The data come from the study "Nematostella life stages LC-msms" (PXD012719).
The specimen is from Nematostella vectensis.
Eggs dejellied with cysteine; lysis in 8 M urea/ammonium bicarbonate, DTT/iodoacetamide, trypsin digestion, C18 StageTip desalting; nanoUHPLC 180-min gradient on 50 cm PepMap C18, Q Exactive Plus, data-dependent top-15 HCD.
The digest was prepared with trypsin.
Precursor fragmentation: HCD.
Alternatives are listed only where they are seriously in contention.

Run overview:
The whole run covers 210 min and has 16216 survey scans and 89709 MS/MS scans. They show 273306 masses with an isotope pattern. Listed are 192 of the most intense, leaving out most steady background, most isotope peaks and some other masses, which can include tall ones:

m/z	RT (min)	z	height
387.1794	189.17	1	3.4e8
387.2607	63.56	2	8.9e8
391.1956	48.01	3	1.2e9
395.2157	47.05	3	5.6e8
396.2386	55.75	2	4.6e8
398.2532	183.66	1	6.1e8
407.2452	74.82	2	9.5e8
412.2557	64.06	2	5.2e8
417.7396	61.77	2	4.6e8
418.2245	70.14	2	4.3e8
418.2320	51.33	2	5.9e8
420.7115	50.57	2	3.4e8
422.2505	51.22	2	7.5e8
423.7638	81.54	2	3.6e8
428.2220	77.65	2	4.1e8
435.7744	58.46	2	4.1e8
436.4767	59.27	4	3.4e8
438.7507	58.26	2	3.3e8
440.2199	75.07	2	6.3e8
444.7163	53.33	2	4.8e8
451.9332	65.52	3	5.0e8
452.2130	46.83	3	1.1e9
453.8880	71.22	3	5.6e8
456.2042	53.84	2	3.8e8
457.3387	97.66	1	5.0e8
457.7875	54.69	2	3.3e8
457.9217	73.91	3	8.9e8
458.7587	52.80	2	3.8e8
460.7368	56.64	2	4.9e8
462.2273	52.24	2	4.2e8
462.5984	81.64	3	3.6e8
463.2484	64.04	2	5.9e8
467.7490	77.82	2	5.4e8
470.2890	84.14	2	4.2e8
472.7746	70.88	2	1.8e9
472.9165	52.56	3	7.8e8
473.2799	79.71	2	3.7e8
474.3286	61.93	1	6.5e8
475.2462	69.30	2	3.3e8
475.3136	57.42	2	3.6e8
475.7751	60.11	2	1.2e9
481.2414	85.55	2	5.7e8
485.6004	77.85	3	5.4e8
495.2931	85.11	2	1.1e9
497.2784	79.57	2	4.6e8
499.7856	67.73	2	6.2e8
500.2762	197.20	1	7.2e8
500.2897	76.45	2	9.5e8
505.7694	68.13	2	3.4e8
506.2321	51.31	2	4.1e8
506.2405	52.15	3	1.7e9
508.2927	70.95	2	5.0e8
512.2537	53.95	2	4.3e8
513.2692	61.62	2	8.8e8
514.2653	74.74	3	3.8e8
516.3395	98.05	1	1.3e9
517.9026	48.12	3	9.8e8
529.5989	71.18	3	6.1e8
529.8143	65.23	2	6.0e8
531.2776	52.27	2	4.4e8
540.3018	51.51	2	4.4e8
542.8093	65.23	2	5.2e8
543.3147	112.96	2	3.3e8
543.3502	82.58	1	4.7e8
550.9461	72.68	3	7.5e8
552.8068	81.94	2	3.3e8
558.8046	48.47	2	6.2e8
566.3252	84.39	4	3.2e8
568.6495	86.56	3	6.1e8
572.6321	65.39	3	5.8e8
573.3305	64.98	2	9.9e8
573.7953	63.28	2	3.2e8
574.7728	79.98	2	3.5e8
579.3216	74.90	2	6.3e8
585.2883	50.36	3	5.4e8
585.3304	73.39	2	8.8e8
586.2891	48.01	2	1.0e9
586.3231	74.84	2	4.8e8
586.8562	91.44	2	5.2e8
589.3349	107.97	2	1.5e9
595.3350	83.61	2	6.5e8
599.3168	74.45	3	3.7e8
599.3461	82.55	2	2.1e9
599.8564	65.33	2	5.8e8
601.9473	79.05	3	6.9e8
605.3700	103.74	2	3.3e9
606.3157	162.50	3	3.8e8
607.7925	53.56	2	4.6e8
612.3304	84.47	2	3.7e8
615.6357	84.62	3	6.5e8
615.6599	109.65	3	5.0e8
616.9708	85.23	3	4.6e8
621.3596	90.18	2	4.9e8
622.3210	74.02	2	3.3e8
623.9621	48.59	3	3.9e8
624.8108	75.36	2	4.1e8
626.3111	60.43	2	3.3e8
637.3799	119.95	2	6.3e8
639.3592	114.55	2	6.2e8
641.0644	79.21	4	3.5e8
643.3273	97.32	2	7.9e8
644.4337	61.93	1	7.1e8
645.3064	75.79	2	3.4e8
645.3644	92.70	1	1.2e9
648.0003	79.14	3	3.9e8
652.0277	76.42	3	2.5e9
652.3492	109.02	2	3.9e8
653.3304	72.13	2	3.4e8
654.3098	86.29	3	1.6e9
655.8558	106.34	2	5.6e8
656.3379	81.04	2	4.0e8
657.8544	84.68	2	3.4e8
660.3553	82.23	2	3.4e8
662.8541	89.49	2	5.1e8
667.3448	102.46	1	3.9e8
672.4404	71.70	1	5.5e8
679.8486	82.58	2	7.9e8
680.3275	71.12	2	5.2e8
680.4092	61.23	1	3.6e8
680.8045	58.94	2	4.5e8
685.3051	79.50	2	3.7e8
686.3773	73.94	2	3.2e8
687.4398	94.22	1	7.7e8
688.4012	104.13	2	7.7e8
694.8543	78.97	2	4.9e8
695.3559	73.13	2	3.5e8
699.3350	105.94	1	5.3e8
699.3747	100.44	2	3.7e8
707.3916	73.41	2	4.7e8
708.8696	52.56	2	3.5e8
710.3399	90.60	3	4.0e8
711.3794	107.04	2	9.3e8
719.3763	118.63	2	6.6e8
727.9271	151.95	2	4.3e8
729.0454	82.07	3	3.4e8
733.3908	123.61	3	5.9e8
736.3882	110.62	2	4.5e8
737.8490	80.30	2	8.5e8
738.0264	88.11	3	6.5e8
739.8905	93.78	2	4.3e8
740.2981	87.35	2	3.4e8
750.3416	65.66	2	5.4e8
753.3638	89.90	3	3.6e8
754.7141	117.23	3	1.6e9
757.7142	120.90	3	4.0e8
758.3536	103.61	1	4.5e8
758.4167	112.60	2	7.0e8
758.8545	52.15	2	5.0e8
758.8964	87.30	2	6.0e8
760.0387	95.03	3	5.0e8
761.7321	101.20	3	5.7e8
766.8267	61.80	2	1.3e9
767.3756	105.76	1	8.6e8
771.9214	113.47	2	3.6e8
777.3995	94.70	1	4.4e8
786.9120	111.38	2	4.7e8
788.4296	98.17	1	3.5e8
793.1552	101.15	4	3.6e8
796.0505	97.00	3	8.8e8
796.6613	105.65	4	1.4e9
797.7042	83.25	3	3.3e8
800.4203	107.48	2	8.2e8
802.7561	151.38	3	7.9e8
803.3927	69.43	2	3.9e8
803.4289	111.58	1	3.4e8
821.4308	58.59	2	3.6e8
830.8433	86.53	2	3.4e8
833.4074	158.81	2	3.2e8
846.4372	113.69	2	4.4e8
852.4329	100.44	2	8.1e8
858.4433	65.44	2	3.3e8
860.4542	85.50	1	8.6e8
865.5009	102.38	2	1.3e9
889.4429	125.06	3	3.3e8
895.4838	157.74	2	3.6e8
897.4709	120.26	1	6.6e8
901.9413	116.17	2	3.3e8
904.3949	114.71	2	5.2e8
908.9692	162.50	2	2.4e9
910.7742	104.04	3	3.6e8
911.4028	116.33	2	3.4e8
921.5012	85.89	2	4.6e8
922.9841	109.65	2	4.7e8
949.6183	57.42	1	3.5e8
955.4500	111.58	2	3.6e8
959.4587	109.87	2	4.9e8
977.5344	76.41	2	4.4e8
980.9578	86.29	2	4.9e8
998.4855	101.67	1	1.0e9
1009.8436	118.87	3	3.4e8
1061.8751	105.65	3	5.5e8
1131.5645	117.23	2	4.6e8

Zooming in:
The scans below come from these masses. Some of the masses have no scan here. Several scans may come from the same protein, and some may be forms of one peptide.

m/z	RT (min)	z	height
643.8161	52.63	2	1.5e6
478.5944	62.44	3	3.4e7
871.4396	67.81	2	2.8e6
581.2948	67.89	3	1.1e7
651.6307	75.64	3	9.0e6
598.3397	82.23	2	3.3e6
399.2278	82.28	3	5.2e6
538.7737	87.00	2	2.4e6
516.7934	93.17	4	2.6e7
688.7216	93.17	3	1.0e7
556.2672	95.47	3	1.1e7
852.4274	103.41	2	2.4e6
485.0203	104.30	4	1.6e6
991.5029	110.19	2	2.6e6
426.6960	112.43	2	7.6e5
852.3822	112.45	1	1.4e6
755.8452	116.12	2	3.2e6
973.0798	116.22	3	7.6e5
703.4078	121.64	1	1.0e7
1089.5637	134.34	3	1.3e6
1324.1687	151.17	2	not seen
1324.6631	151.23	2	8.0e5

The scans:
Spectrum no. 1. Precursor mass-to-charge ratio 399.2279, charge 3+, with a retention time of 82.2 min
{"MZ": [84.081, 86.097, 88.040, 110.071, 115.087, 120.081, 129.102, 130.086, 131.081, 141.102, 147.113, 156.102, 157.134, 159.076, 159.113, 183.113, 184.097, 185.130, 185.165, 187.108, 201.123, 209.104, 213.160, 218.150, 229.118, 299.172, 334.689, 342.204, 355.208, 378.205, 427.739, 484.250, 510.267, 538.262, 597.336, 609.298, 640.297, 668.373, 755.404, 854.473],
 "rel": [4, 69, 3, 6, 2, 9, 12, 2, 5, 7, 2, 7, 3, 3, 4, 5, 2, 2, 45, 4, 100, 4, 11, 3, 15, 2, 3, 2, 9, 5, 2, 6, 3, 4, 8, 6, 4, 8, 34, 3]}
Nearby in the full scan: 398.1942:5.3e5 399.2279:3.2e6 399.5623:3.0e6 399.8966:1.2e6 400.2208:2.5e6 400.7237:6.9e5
Candidate: DILVSALEHAK, firm, 99%
From: protein-histidine N-methyltransferase (NEMVEDRAFT_v1g105099, A7S586)
Interpreted peaks: imm. K-NH3 84.081, imm. L/I 86.097, a1 88.040, imm. H 110.071, y1-H2O 129.102, y1-NH3 130.086, internal-SA-CO 131.081, y1 147.113, internal-AL-CO 157.134, internal-SA 159.076, internal-VS-CO 159.113, internal-AL 185.130, internal-LV-CO 185.165, internal-VS 187.108, a2 201.123, internal-HA 209.104, internal-LV 213.160, y2 218.150, b2 229.118, y5++ 299.172, y6++ 334.689, b3 342.204, y3 355.208, y7++ 378.205, y8++ 427.739, y4 484.250, y5 597.336, y6 668.373, y7 755.404, y8 854.473

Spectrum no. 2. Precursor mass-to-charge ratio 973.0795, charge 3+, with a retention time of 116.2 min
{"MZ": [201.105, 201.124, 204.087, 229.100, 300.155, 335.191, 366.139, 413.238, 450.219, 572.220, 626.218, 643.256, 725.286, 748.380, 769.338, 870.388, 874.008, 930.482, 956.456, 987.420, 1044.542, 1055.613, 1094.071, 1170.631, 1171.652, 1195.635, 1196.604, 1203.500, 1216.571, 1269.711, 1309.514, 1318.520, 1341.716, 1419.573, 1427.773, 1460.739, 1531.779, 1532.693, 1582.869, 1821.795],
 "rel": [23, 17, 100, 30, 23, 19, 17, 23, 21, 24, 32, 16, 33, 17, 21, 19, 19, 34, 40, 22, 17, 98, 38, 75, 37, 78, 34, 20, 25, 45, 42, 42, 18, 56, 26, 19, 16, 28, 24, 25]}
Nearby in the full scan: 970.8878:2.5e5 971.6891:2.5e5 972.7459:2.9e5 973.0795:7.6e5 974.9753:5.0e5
Candidate: ALIPMWDMC[Carbamidomethyl]NHC[Carbamidomethyl]NGPFTTGFDDSTK at M+2, tentative, 55%; other, tentative, 45%
From: protein-histidine N-methyltransferase (NEMVEDRAFT_v1g105099, A7S586), if the peptide is right
Interpreted peaks: y3 335.191, y4 450.219, y7 769.338, y8 870.388, y22++ 1309.514

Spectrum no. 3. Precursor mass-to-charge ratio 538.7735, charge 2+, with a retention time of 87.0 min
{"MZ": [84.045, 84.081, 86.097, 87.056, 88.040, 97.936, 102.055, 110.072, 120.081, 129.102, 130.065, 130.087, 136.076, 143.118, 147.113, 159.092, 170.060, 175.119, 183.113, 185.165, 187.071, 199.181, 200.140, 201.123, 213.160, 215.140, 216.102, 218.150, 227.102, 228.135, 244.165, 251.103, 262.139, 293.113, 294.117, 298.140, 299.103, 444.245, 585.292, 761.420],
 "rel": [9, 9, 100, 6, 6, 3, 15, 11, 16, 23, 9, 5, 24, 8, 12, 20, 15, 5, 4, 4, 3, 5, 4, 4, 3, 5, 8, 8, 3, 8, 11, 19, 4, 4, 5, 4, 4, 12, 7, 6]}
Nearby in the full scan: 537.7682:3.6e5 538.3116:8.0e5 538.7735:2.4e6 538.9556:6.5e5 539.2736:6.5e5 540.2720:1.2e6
Candidate: WEGFLPEAK, good, 85%; other, speculative, 15%
From: Sorting nexin-2 (NEMVEDRAFT_v1g134716, A7SW17)
Interpreted peaks: imm. E-H2O 84.045, imm. K-NH3 84.081, imm. L/I 86.097, imm. E 102.055, imm. F 120.081, y1-H2O 129.102, y1-NH3 130.087, y1 147.113, imm. W 159.092, internal-EG 187.071, y2-H2O 200.140, y2-NH3 201.123, y2 218.150, internal-PE 227.102, internal-PEA 298.140, y4 444.245, y7 761.420

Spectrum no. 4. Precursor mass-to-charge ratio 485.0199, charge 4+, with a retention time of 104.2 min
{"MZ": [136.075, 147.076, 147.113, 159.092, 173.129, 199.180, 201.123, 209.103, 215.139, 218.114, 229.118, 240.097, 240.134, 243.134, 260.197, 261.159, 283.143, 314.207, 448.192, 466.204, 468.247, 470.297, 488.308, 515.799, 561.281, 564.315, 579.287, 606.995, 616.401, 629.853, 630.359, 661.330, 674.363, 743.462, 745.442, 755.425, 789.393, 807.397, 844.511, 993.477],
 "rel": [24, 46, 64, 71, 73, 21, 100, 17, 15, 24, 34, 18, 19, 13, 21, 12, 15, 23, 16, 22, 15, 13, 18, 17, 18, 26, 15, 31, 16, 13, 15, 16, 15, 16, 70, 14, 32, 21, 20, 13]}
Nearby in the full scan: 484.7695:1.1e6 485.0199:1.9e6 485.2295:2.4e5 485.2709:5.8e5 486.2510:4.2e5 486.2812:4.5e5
Candidate: VEQAHIIDWVEKEVIK at M+1, firm, 99%
From: ATP synthase subunit b (NEMVEDRAFT_v1g203782, A7RXX3)
Interpreted peaks: y1 147.113, imm. W 159.092, a2 201.123, internal-AH 209.103, b2 229.118, y2 260.197, b5++ 283.143, internal-EQAH 466.204, y4-H2O 470.297, y4 488.308, y8++ 515.799, y9-H2O++ 564.315, y5 616.401, y10++ 629.853, y10++ M+1 630.359, b6-NH3 661.330, y6 745.442, b13++ 789.393, y7 844.511

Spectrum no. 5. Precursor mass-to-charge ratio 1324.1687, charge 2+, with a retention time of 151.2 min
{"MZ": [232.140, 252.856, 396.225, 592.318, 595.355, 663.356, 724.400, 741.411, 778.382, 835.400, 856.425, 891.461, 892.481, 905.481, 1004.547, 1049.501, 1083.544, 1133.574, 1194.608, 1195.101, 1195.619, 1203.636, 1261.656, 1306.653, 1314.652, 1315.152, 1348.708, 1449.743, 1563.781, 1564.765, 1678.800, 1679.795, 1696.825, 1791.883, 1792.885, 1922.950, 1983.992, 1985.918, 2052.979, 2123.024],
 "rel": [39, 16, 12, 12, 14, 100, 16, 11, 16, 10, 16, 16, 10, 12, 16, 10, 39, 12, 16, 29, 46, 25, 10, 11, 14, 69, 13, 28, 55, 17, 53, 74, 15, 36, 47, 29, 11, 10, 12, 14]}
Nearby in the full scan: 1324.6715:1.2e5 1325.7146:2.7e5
Candidate: KAGGPIAEMLDNTSQEILDAFNVGR at M+1, firm, 99%
From: ATP synthase subunit b (NEMVEDRAFT_v1g203782, A7RXX3)
Interpreted peaks: y2 232.140, y5 592.318, b7 595.355, y6 663.356, b8 724.400, y7 778.382, y8 891.461, y9 1004.547, b11 1083.544, y10 1133.574, y11 1261.656, parent-H2O++ 1314.652, parent-NH3++ 1315.152, y12 1348.708, y13 1449.743, y14 1563.781, y15 1678.800, y15 M+1 1679.795, y16 1791.883, y16 M+1 1792.885, y17 1922.950, b19 1983.992, y19 2123.024

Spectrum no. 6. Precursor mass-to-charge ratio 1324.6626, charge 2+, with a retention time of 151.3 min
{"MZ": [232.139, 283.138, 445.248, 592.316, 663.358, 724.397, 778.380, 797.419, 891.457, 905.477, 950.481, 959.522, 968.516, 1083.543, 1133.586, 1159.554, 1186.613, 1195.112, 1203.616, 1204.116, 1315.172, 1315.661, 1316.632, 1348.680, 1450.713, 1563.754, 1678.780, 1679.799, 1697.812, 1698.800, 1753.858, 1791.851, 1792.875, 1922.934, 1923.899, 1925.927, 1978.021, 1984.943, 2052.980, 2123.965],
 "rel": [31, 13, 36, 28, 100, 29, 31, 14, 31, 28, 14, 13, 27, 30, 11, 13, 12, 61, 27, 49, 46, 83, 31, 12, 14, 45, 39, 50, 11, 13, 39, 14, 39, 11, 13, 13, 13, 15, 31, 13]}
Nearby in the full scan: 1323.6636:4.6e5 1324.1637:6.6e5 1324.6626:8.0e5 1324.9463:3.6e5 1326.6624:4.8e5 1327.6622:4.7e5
Candidate: KAGGPIAEMLDNTSQEILDAFNVGR at M+2, fair, 80%; other, speculative, 20%
From: ATP synthase subunit b (NEMVEDRAFT_v1g203782, A7RXX3), if the peptide is right
Interpreted peaks: y2 232.139, internal-AGGP 283.138, y4 445.248, y5 592.316, y6 663.358, b8 724.397, y7 778.380, y8 891.457, b10 968.516, b11 1083.543, y10 1133.586, y12 1348.680, y14 1563.754, y15 1678.780, y16 1791.851, y17 1922.934

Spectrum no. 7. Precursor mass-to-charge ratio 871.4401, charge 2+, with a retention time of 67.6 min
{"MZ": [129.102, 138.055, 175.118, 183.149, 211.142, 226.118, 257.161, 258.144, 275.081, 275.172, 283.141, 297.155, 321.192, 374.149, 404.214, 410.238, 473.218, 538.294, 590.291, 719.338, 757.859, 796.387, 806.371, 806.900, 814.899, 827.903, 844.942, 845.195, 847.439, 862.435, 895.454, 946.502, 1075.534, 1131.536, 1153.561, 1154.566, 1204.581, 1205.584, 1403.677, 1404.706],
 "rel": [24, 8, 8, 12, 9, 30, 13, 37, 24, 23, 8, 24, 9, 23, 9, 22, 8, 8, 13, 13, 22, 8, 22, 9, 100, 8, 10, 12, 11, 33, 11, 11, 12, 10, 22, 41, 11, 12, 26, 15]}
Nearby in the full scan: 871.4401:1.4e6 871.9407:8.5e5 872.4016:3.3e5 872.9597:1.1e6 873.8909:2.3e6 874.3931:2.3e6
Candidate: LPQAQEEVKEWEQK, firm, 99%
From: Sorting nexin-2 (NEMVEDRAFT_v1g134716, A7SW17)
Interpreted peaks: y1-H2O 129.102, a2 183.149, b2 211.142, internal-PQ 226.118, y2-H2O 257.161, y2-NH3 258.144, y2 275.172, internal-PQA 297.155, b3-H2O 321.192, y3 404.214, b4 410.238, b5 538.294, y4 590.291, y5 719.338, y12-NH3++ 757.859, b7 796.387, y13-NH3++ 806.371, y13++ 814.899, y6 847.439, parent-H2O++ 862.435, b8 895.454, y7 946.502, y8 1075.534, y9 1204.581, y9 M+1 1205.584, y11 1403.677

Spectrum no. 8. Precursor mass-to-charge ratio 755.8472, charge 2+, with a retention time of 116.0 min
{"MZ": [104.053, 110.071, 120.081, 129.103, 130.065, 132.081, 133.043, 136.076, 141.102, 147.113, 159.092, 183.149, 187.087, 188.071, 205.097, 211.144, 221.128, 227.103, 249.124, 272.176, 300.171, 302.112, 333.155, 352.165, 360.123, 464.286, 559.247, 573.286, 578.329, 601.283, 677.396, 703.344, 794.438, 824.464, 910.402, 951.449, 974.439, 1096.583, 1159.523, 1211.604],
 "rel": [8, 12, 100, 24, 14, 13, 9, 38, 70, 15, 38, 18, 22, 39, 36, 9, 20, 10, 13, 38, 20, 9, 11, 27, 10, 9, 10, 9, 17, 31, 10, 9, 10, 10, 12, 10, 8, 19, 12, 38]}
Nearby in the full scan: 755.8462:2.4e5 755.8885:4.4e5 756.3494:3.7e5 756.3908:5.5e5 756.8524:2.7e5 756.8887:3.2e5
Candidate: KEDEVPEFGQFW, fair, 80%; other, speculative, 20%
From: ATP synthase subunit b (NEMVEDRAFT_v1g203782, A7RXX3), if the peptide is right
Interpreted peaks: imm. F 120.081, imm. W 159.092, y1-H2O 187.087, y1 205.097, internal-FGQ 333.155, y2 352.165, internal-PEFGQ 559.247, a5 573.286, b5 601.283, y7 910.402, b8 974.439, b10 1159.523

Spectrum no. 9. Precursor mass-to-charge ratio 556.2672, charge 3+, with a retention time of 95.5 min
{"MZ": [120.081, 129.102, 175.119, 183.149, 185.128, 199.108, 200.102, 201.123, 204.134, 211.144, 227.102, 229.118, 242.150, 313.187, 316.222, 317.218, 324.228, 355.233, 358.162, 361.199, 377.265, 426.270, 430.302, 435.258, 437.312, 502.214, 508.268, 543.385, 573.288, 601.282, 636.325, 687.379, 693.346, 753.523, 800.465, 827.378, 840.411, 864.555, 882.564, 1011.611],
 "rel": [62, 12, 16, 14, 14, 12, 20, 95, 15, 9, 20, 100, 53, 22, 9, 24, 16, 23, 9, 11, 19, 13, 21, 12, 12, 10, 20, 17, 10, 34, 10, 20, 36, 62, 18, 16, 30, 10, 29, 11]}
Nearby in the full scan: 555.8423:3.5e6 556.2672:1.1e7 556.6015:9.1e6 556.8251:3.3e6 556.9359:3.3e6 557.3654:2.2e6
Candidate: KEDEVPEFGQFWR, firm, 99%
From: ATP synthase subunit b (NEMVEDRAFT_v1g203782, A7RXX3)
Interpreted peaks: imm. F 120.081, y1 175.119, y2 361.199, b4 502.214, y3 508.268, a5 573.288, b5 601.282, y4 636.325, y5 693.346, b7 827.378, y6 840.411
Probably mixed in: VEEPILLLGK, 2+, precursor 555.84. Ions: y2 204.134, b2 229.118, y3 317.218, b3 358.162, y4 430.302, y5 543.385, y7 753.523, y8 882.564, y9 1011.611

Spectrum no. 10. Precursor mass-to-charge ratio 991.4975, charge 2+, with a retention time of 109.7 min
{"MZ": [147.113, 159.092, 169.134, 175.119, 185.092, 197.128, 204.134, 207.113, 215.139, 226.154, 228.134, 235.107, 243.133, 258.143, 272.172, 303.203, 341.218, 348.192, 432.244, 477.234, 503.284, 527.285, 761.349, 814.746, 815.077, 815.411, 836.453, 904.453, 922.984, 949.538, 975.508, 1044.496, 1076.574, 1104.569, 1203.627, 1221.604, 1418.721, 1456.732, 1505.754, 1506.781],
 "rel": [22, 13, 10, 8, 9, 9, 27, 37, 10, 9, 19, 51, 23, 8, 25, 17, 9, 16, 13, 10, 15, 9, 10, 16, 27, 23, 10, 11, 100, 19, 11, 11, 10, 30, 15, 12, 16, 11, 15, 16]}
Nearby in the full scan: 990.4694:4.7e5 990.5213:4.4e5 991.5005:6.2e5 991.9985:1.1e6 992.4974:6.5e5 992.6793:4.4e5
Candidate: SFIESGGTVLSTNWAEVGK, firm, 99%
From: Suppressor of G2 allele of SKP1 homolog (NEMVEDRAFT_v1g107214, A7S726)
Interpreted peaks: y1 147.113, imm. W 159.092, y2 204.134, a2 207.113, internal-IE-CO 215.139, b2 235.107, internal-IE 243.133, internal-GTV 258.143, y3 303.203, b3 348.192, y4 432.244, b4 477.234, y5 503.284, b8-H2O 761.349, y8 904.453, y10 1104.569, y11 1203.627, y14 1418.721, y15 1505.754

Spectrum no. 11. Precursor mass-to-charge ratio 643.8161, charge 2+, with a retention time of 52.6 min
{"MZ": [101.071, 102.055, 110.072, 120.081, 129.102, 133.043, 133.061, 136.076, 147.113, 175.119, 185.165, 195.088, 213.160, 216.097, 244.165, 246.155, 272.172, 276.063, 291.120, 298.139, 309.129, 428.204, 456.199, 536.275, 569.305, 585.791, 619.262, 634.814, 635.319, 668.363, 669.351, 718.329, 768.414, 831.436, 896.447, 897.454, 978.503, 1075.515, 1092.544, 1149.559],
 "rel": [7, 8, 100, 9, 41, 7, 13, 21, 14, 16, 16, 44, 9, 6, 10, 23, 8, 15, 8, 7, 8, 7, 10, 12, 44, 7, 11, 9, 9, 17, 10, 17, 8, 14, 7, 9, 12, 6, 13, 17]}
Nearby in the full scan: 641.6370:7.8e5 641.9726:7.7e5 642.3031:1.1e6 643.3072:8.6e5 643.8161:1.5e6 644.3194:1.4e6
Candidate: HGNFYVPPEAR, firm, 99%
From: Large ribosomal subunit protein uL30 (NEMVEDRAFT_v1g245394, A7SHY5)
Interpreted peaks: imm. E 102.055, imm. H 110.072, imm. F 120.081, imm. Y 136.076, y1 175.119, b2 195.088, y2 246.155, b3-H2O 291.120, internal-PEA 298.139, b3 309.129, a4 428.204, b4 456.199, y5 569.305, b5 619.262, parent-H2O++ 634.814, parent-H2O++ M+1 635.319, y6 668.363, b6 718.329, y7 831.436, y8 978.503, y9-NH3 1075.515, y9 1092.544, y10 1149.559

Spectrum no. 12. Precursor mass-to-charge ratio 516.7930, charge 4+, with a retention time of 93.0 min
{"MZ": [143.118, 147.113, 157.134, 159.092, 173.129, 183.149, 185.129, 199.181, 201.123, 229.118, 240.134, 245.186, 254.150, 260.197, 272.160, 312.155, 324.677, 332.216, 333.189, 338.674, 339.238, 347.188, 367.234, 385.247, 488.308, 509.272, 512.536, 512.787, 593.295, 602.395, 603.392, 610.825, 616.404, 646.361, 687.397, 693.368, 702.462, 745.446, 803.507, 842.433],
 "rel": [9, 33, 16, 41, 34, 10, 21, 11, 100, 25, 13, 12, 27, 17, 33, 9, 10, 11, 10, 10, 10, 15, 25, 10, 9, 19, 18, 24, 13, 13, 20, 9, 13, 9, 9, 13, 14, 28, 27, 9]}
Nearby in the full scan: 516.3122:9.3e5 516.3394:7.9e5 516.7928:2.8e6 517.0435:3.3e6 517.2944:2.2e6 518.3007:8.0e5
Candidate: KVEQAHIIDWVEKEVIK, good, 90%
From: ATP synthase subunit b (NEMVEDRAFT_v1g203782, A7RXX3)
Interpreted peaks: y1 147.113, imm. W 159.092, y2 260.197, b6-NH3++ 338.674, b6++ 347.188, y4 488.308, b9-NH3++ 509.272, parent-NH3++++ 512.536, parent-NH3++++ M+1 512.787, b10++ 610.825, y5 616.404, b6 693.368, y6 745.446

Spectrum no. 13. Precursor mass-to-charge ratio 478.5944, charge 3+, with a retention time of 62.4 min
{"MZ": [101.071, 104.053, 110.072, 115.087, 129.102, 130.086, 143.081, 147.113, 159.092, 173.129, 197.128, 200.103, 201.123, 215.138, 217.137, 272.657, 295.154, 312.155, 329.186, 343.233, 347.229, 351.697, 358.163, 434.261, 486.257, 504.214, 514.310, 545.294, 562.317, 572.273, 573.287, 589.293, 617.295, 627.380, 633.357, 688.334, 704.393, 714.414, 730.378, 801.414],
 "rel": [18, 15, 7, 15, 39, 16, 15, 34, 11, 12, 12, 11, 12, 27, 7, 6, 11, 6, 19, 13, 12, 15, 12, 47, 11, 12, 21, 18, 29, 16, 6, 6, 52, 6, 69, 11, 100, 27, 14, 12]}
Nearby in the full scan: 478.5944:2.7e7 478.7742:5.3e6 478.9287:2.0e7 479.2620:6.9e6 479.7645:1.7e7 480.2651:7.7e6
Candidate: EAMTALLAEQTKK, fair, 70%; other, speculative, 30%
From: Uncharacterized protein (NEMVEDRAFT_v1g205530, A7S1Y2), if the peptide is right
Interpreted peaks: imm. Q 101.071, imm. M 104.053, y1-H2O 129.102, y1-NH3 130.086, y1 147.113, b5 504.214, b6 617.295, y5 633.357, y6 704.393, b7 730.378, b8 801.414

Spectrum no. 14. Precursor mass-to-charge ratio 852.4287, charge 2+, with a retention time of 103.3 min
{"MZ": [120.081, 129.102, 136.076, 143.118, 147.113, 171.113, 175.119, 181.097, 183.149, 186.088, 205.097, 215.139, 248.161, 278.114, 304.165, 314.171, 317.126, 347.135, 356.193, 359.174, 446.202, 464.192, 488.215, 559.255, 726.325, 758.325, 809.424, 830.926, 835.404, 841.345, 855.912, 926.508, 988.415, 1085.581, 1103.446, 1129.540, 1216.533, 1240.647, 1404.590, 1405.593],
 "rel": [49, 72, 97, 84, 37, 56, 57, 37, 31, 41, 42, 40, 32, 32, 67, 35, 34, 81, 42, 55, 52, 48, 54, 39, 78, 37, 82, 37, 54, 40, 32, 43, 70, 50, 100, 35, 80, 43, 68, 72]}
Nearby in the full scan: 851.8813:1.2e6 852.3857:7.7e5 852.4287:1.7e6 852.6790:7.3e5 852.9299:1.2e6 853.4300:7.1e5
Candidate: [Carbamyl]-AYSVWQHAQQTLTK, speculative, 35%; other, fair, 65%
From: Sorting nexin-2 (NEMVEDRAFT_v1g134716, A7SW17), if the peptide is right
Interpreted peaks: y1-H2O 129.102, imm. Y 136.076, y1 147.113, y2 248.161, b2 278.114, b3-H2O 347.135, b4-H2O 446.202, y8 926.508, y10 1240.647

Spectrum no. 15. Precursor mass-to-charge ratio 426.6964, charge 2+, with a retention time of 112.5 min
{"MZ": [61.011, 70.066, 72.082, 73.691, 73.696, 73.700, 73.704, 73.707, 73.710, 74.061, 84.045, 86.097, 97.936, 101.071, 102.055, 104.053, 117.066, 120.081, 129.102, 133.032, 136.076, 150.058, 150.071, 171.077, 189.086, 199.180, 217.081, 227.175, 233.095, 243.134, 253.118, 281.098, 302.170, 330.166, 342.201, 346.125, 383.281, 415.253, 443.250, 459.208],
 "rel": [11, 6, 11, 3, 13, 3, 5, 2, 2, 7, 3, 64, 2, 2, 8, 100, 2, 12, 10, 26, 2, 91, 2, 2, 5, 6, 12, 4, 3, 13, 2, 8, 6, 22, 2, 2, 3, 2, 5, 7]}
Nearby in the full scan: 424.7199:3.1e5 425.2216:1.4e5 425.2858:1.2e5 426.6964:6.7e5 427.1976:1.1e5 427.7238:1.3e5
Candidate: TDIIEMM, good, 95%
From: ATP synthase subunit b (NEMVEDRAFT_v1g203782, A7RXX3)
Interpreted peaks: a1 74.061, imm. E-H2O 84.045, imm. L/I 86.097, imm. E 102.055, imm. M 104.053, y1 150.058, a2 189.086, internal-II-CO 199.180, b2 217.081, internal-II 227.175, internal-IE 243.134, y2 281.098, a3 302.170, b3 330.166, internal-DII 342.201, a4 415.253, b4 443.250

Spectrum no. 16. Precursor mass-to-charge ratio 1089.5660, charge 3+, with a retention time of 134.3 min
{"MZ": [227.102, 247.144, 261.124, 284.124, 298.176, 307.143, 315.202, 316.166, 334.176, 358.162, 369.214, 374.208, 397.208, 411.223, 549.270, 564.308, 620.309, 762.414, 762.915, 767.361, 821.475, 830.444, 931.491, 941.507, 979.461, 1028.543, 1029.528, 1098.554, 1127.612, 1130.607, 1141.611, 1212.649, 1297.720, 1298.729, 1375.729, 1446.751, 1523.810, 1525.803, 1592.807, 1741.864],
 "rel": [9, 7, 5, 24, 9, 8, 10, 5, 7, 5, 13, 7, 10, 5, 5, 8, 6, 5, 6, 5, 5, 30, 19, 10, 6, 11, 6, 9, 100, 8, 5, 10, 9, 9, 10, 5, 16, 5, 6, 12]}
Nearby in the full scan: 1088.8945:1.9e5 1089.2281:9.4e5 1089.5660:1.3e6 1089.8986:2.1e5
Candidate: VFSMNTGELKPYLFNPEGLPVTPLAELC[Carbamidomethyl]K at M+2, good, 90%
From: protein-histidine N-methyltransferase (NEMVEDRAFT_v1g105099, A7S586)
Interpreted peaks: internal-PE 227.102, b2 247.144, internal-PY 261.124, internal-PEG 284.124, internal-PVT 298.176, y2 307.143, b3-H2O 316.166, b3 334.176, internal-PYL 374.208, internal-PEGL 397.208, internal-PLAE 411.223, y4 549.270, y10++ 564.308, y5 620.309, y14++ 762.414, y14++ M+1 762.915, y7 830.444, y8 931.491, b9 979.461, y10 1127.612, y12 1297.720, y12 M+1 1298.729, y14 1523.810, b15 1741.864

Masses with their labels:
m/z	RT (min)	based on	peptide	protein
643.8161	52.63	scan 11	HGNFYVPPEAR	Large ribosomal subunit protein uL30 (A7SHY5)
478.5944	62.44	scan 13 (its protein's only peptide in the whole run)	EAMTALLAEQTKK (uncertain)	Uncharacterized protein (A7S1Y2), if the peptide is right (rests on one peptide)
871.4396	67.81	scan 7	LPQAQEEVKEWEQK	Sorting nexin-2 (A7SW17)
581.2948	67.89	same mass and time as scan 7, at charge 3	LPQAQEEVKEWEQK	Sorting nexin-2 (A7SW17)
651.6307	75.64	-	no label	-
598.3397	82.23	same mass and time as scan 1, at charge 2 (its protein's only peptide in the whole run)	DILVSALEHAK	protein-histidine N-methyltransferase (A7S586) (rests on one peptide)
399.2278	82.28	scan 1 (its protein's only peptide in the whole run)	DILVSALEHAK	protein-histidine N-methyltransferase (A7S586) (rests on one peptide)
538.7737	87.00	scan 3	WEGFLPEAK	Sorting nexin-2 (A7SW17)
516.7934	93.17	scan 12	KVEQAHIIDWVEKEVIK	ATP synthase subunit b (A7RXX3)
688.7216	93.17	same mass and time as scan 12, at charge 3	KVEQAHIIDWVEKEVIK	ATP synthase subunit b (A7RXX3)
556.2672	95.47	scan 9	KEDEVPEFGQFWR	ATP synthase subunit b (A7RXX3)
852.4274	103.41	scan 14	[Carbamyl]-AYSVWQHAQQTLTK (only a guess)	Sorting nexin-2 (A7SW17), if the peptide is right
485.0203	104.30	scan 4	VEQAHIIDWVEKEVIK at M+1	ATP synthase subunit b (A7RXX3)
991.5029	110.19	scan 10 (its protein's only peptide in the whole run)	SFIESGGTVLSTNWAEVGK	Suppressor of G2 allele of SKP1 homolog (A7S726) (rests on one peptide)
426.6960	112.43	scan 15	TDIIEMM	ATP synthase subunit b (A7RXX3)
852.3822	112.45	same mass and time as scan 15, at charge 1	TDIIEMM	ATP synthase subunit b (A7RXX3)
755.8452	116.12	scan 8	KEDEVPEFGQFW (uncertain)	ATP synthase subunit b (A7RXX3), if the peptide is right
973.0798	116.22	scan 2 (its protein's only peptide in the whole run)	ALIPMWDMC[Carbamidomethyl]NHC[Carbamidomethyl]NGPFTTGFDDSTK at M+2 (uncertain)	protein-histidine N-methyltransferase (A7S586), if the peptide is right (rests on one peptide)
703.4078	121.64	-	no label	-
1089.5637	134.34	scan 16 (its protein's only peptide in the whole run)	VFSMNTGELKPYLFNPEGLPVTPLAELC[Carbamidomethyl]K at M+2	protein-histidine N-methyltransferase (A7S586) (rests on one peptide)
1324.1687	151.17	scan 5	KAGGPIAEMLDNTSQEILDAFNVGR at M+1	ATP synthase subunit b (A7RXX3)
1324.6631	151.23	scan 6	KAGGPIAEMLDNTSQEILDAFNVGR at M+2 (uncertain)	ATP synthase subunit b (A7RXX3), if the peptide is right

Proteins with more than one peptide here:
- Scans 1 and 16: 2 peptides of protein-histidine N-methyltransferase (NEMVEDRAFT_v1g105099, A7S586). These scans cover residues 303-331 and 391-401 of its 403 residues. Scan 2 may belong here too.
- Scans 3 and 7: 2 peptides of Sorting nexin-2 (NEMVEDRAFT_v1g134716, A7SW17). These scans cover residues 315-328 and 380-388 of its 391 residues. Scan 14 may belong here too.
- Scans 4, 5, 9, 12 and 15: 5 peptides of ATP synthase subunit b (NEMVEDRAFT_v1g203782, A7RXX3). These scans cover residues 41-53, 107-131, 156-162 and 201-217 of its 240 residues. Scans 6 and 8 may belong here too.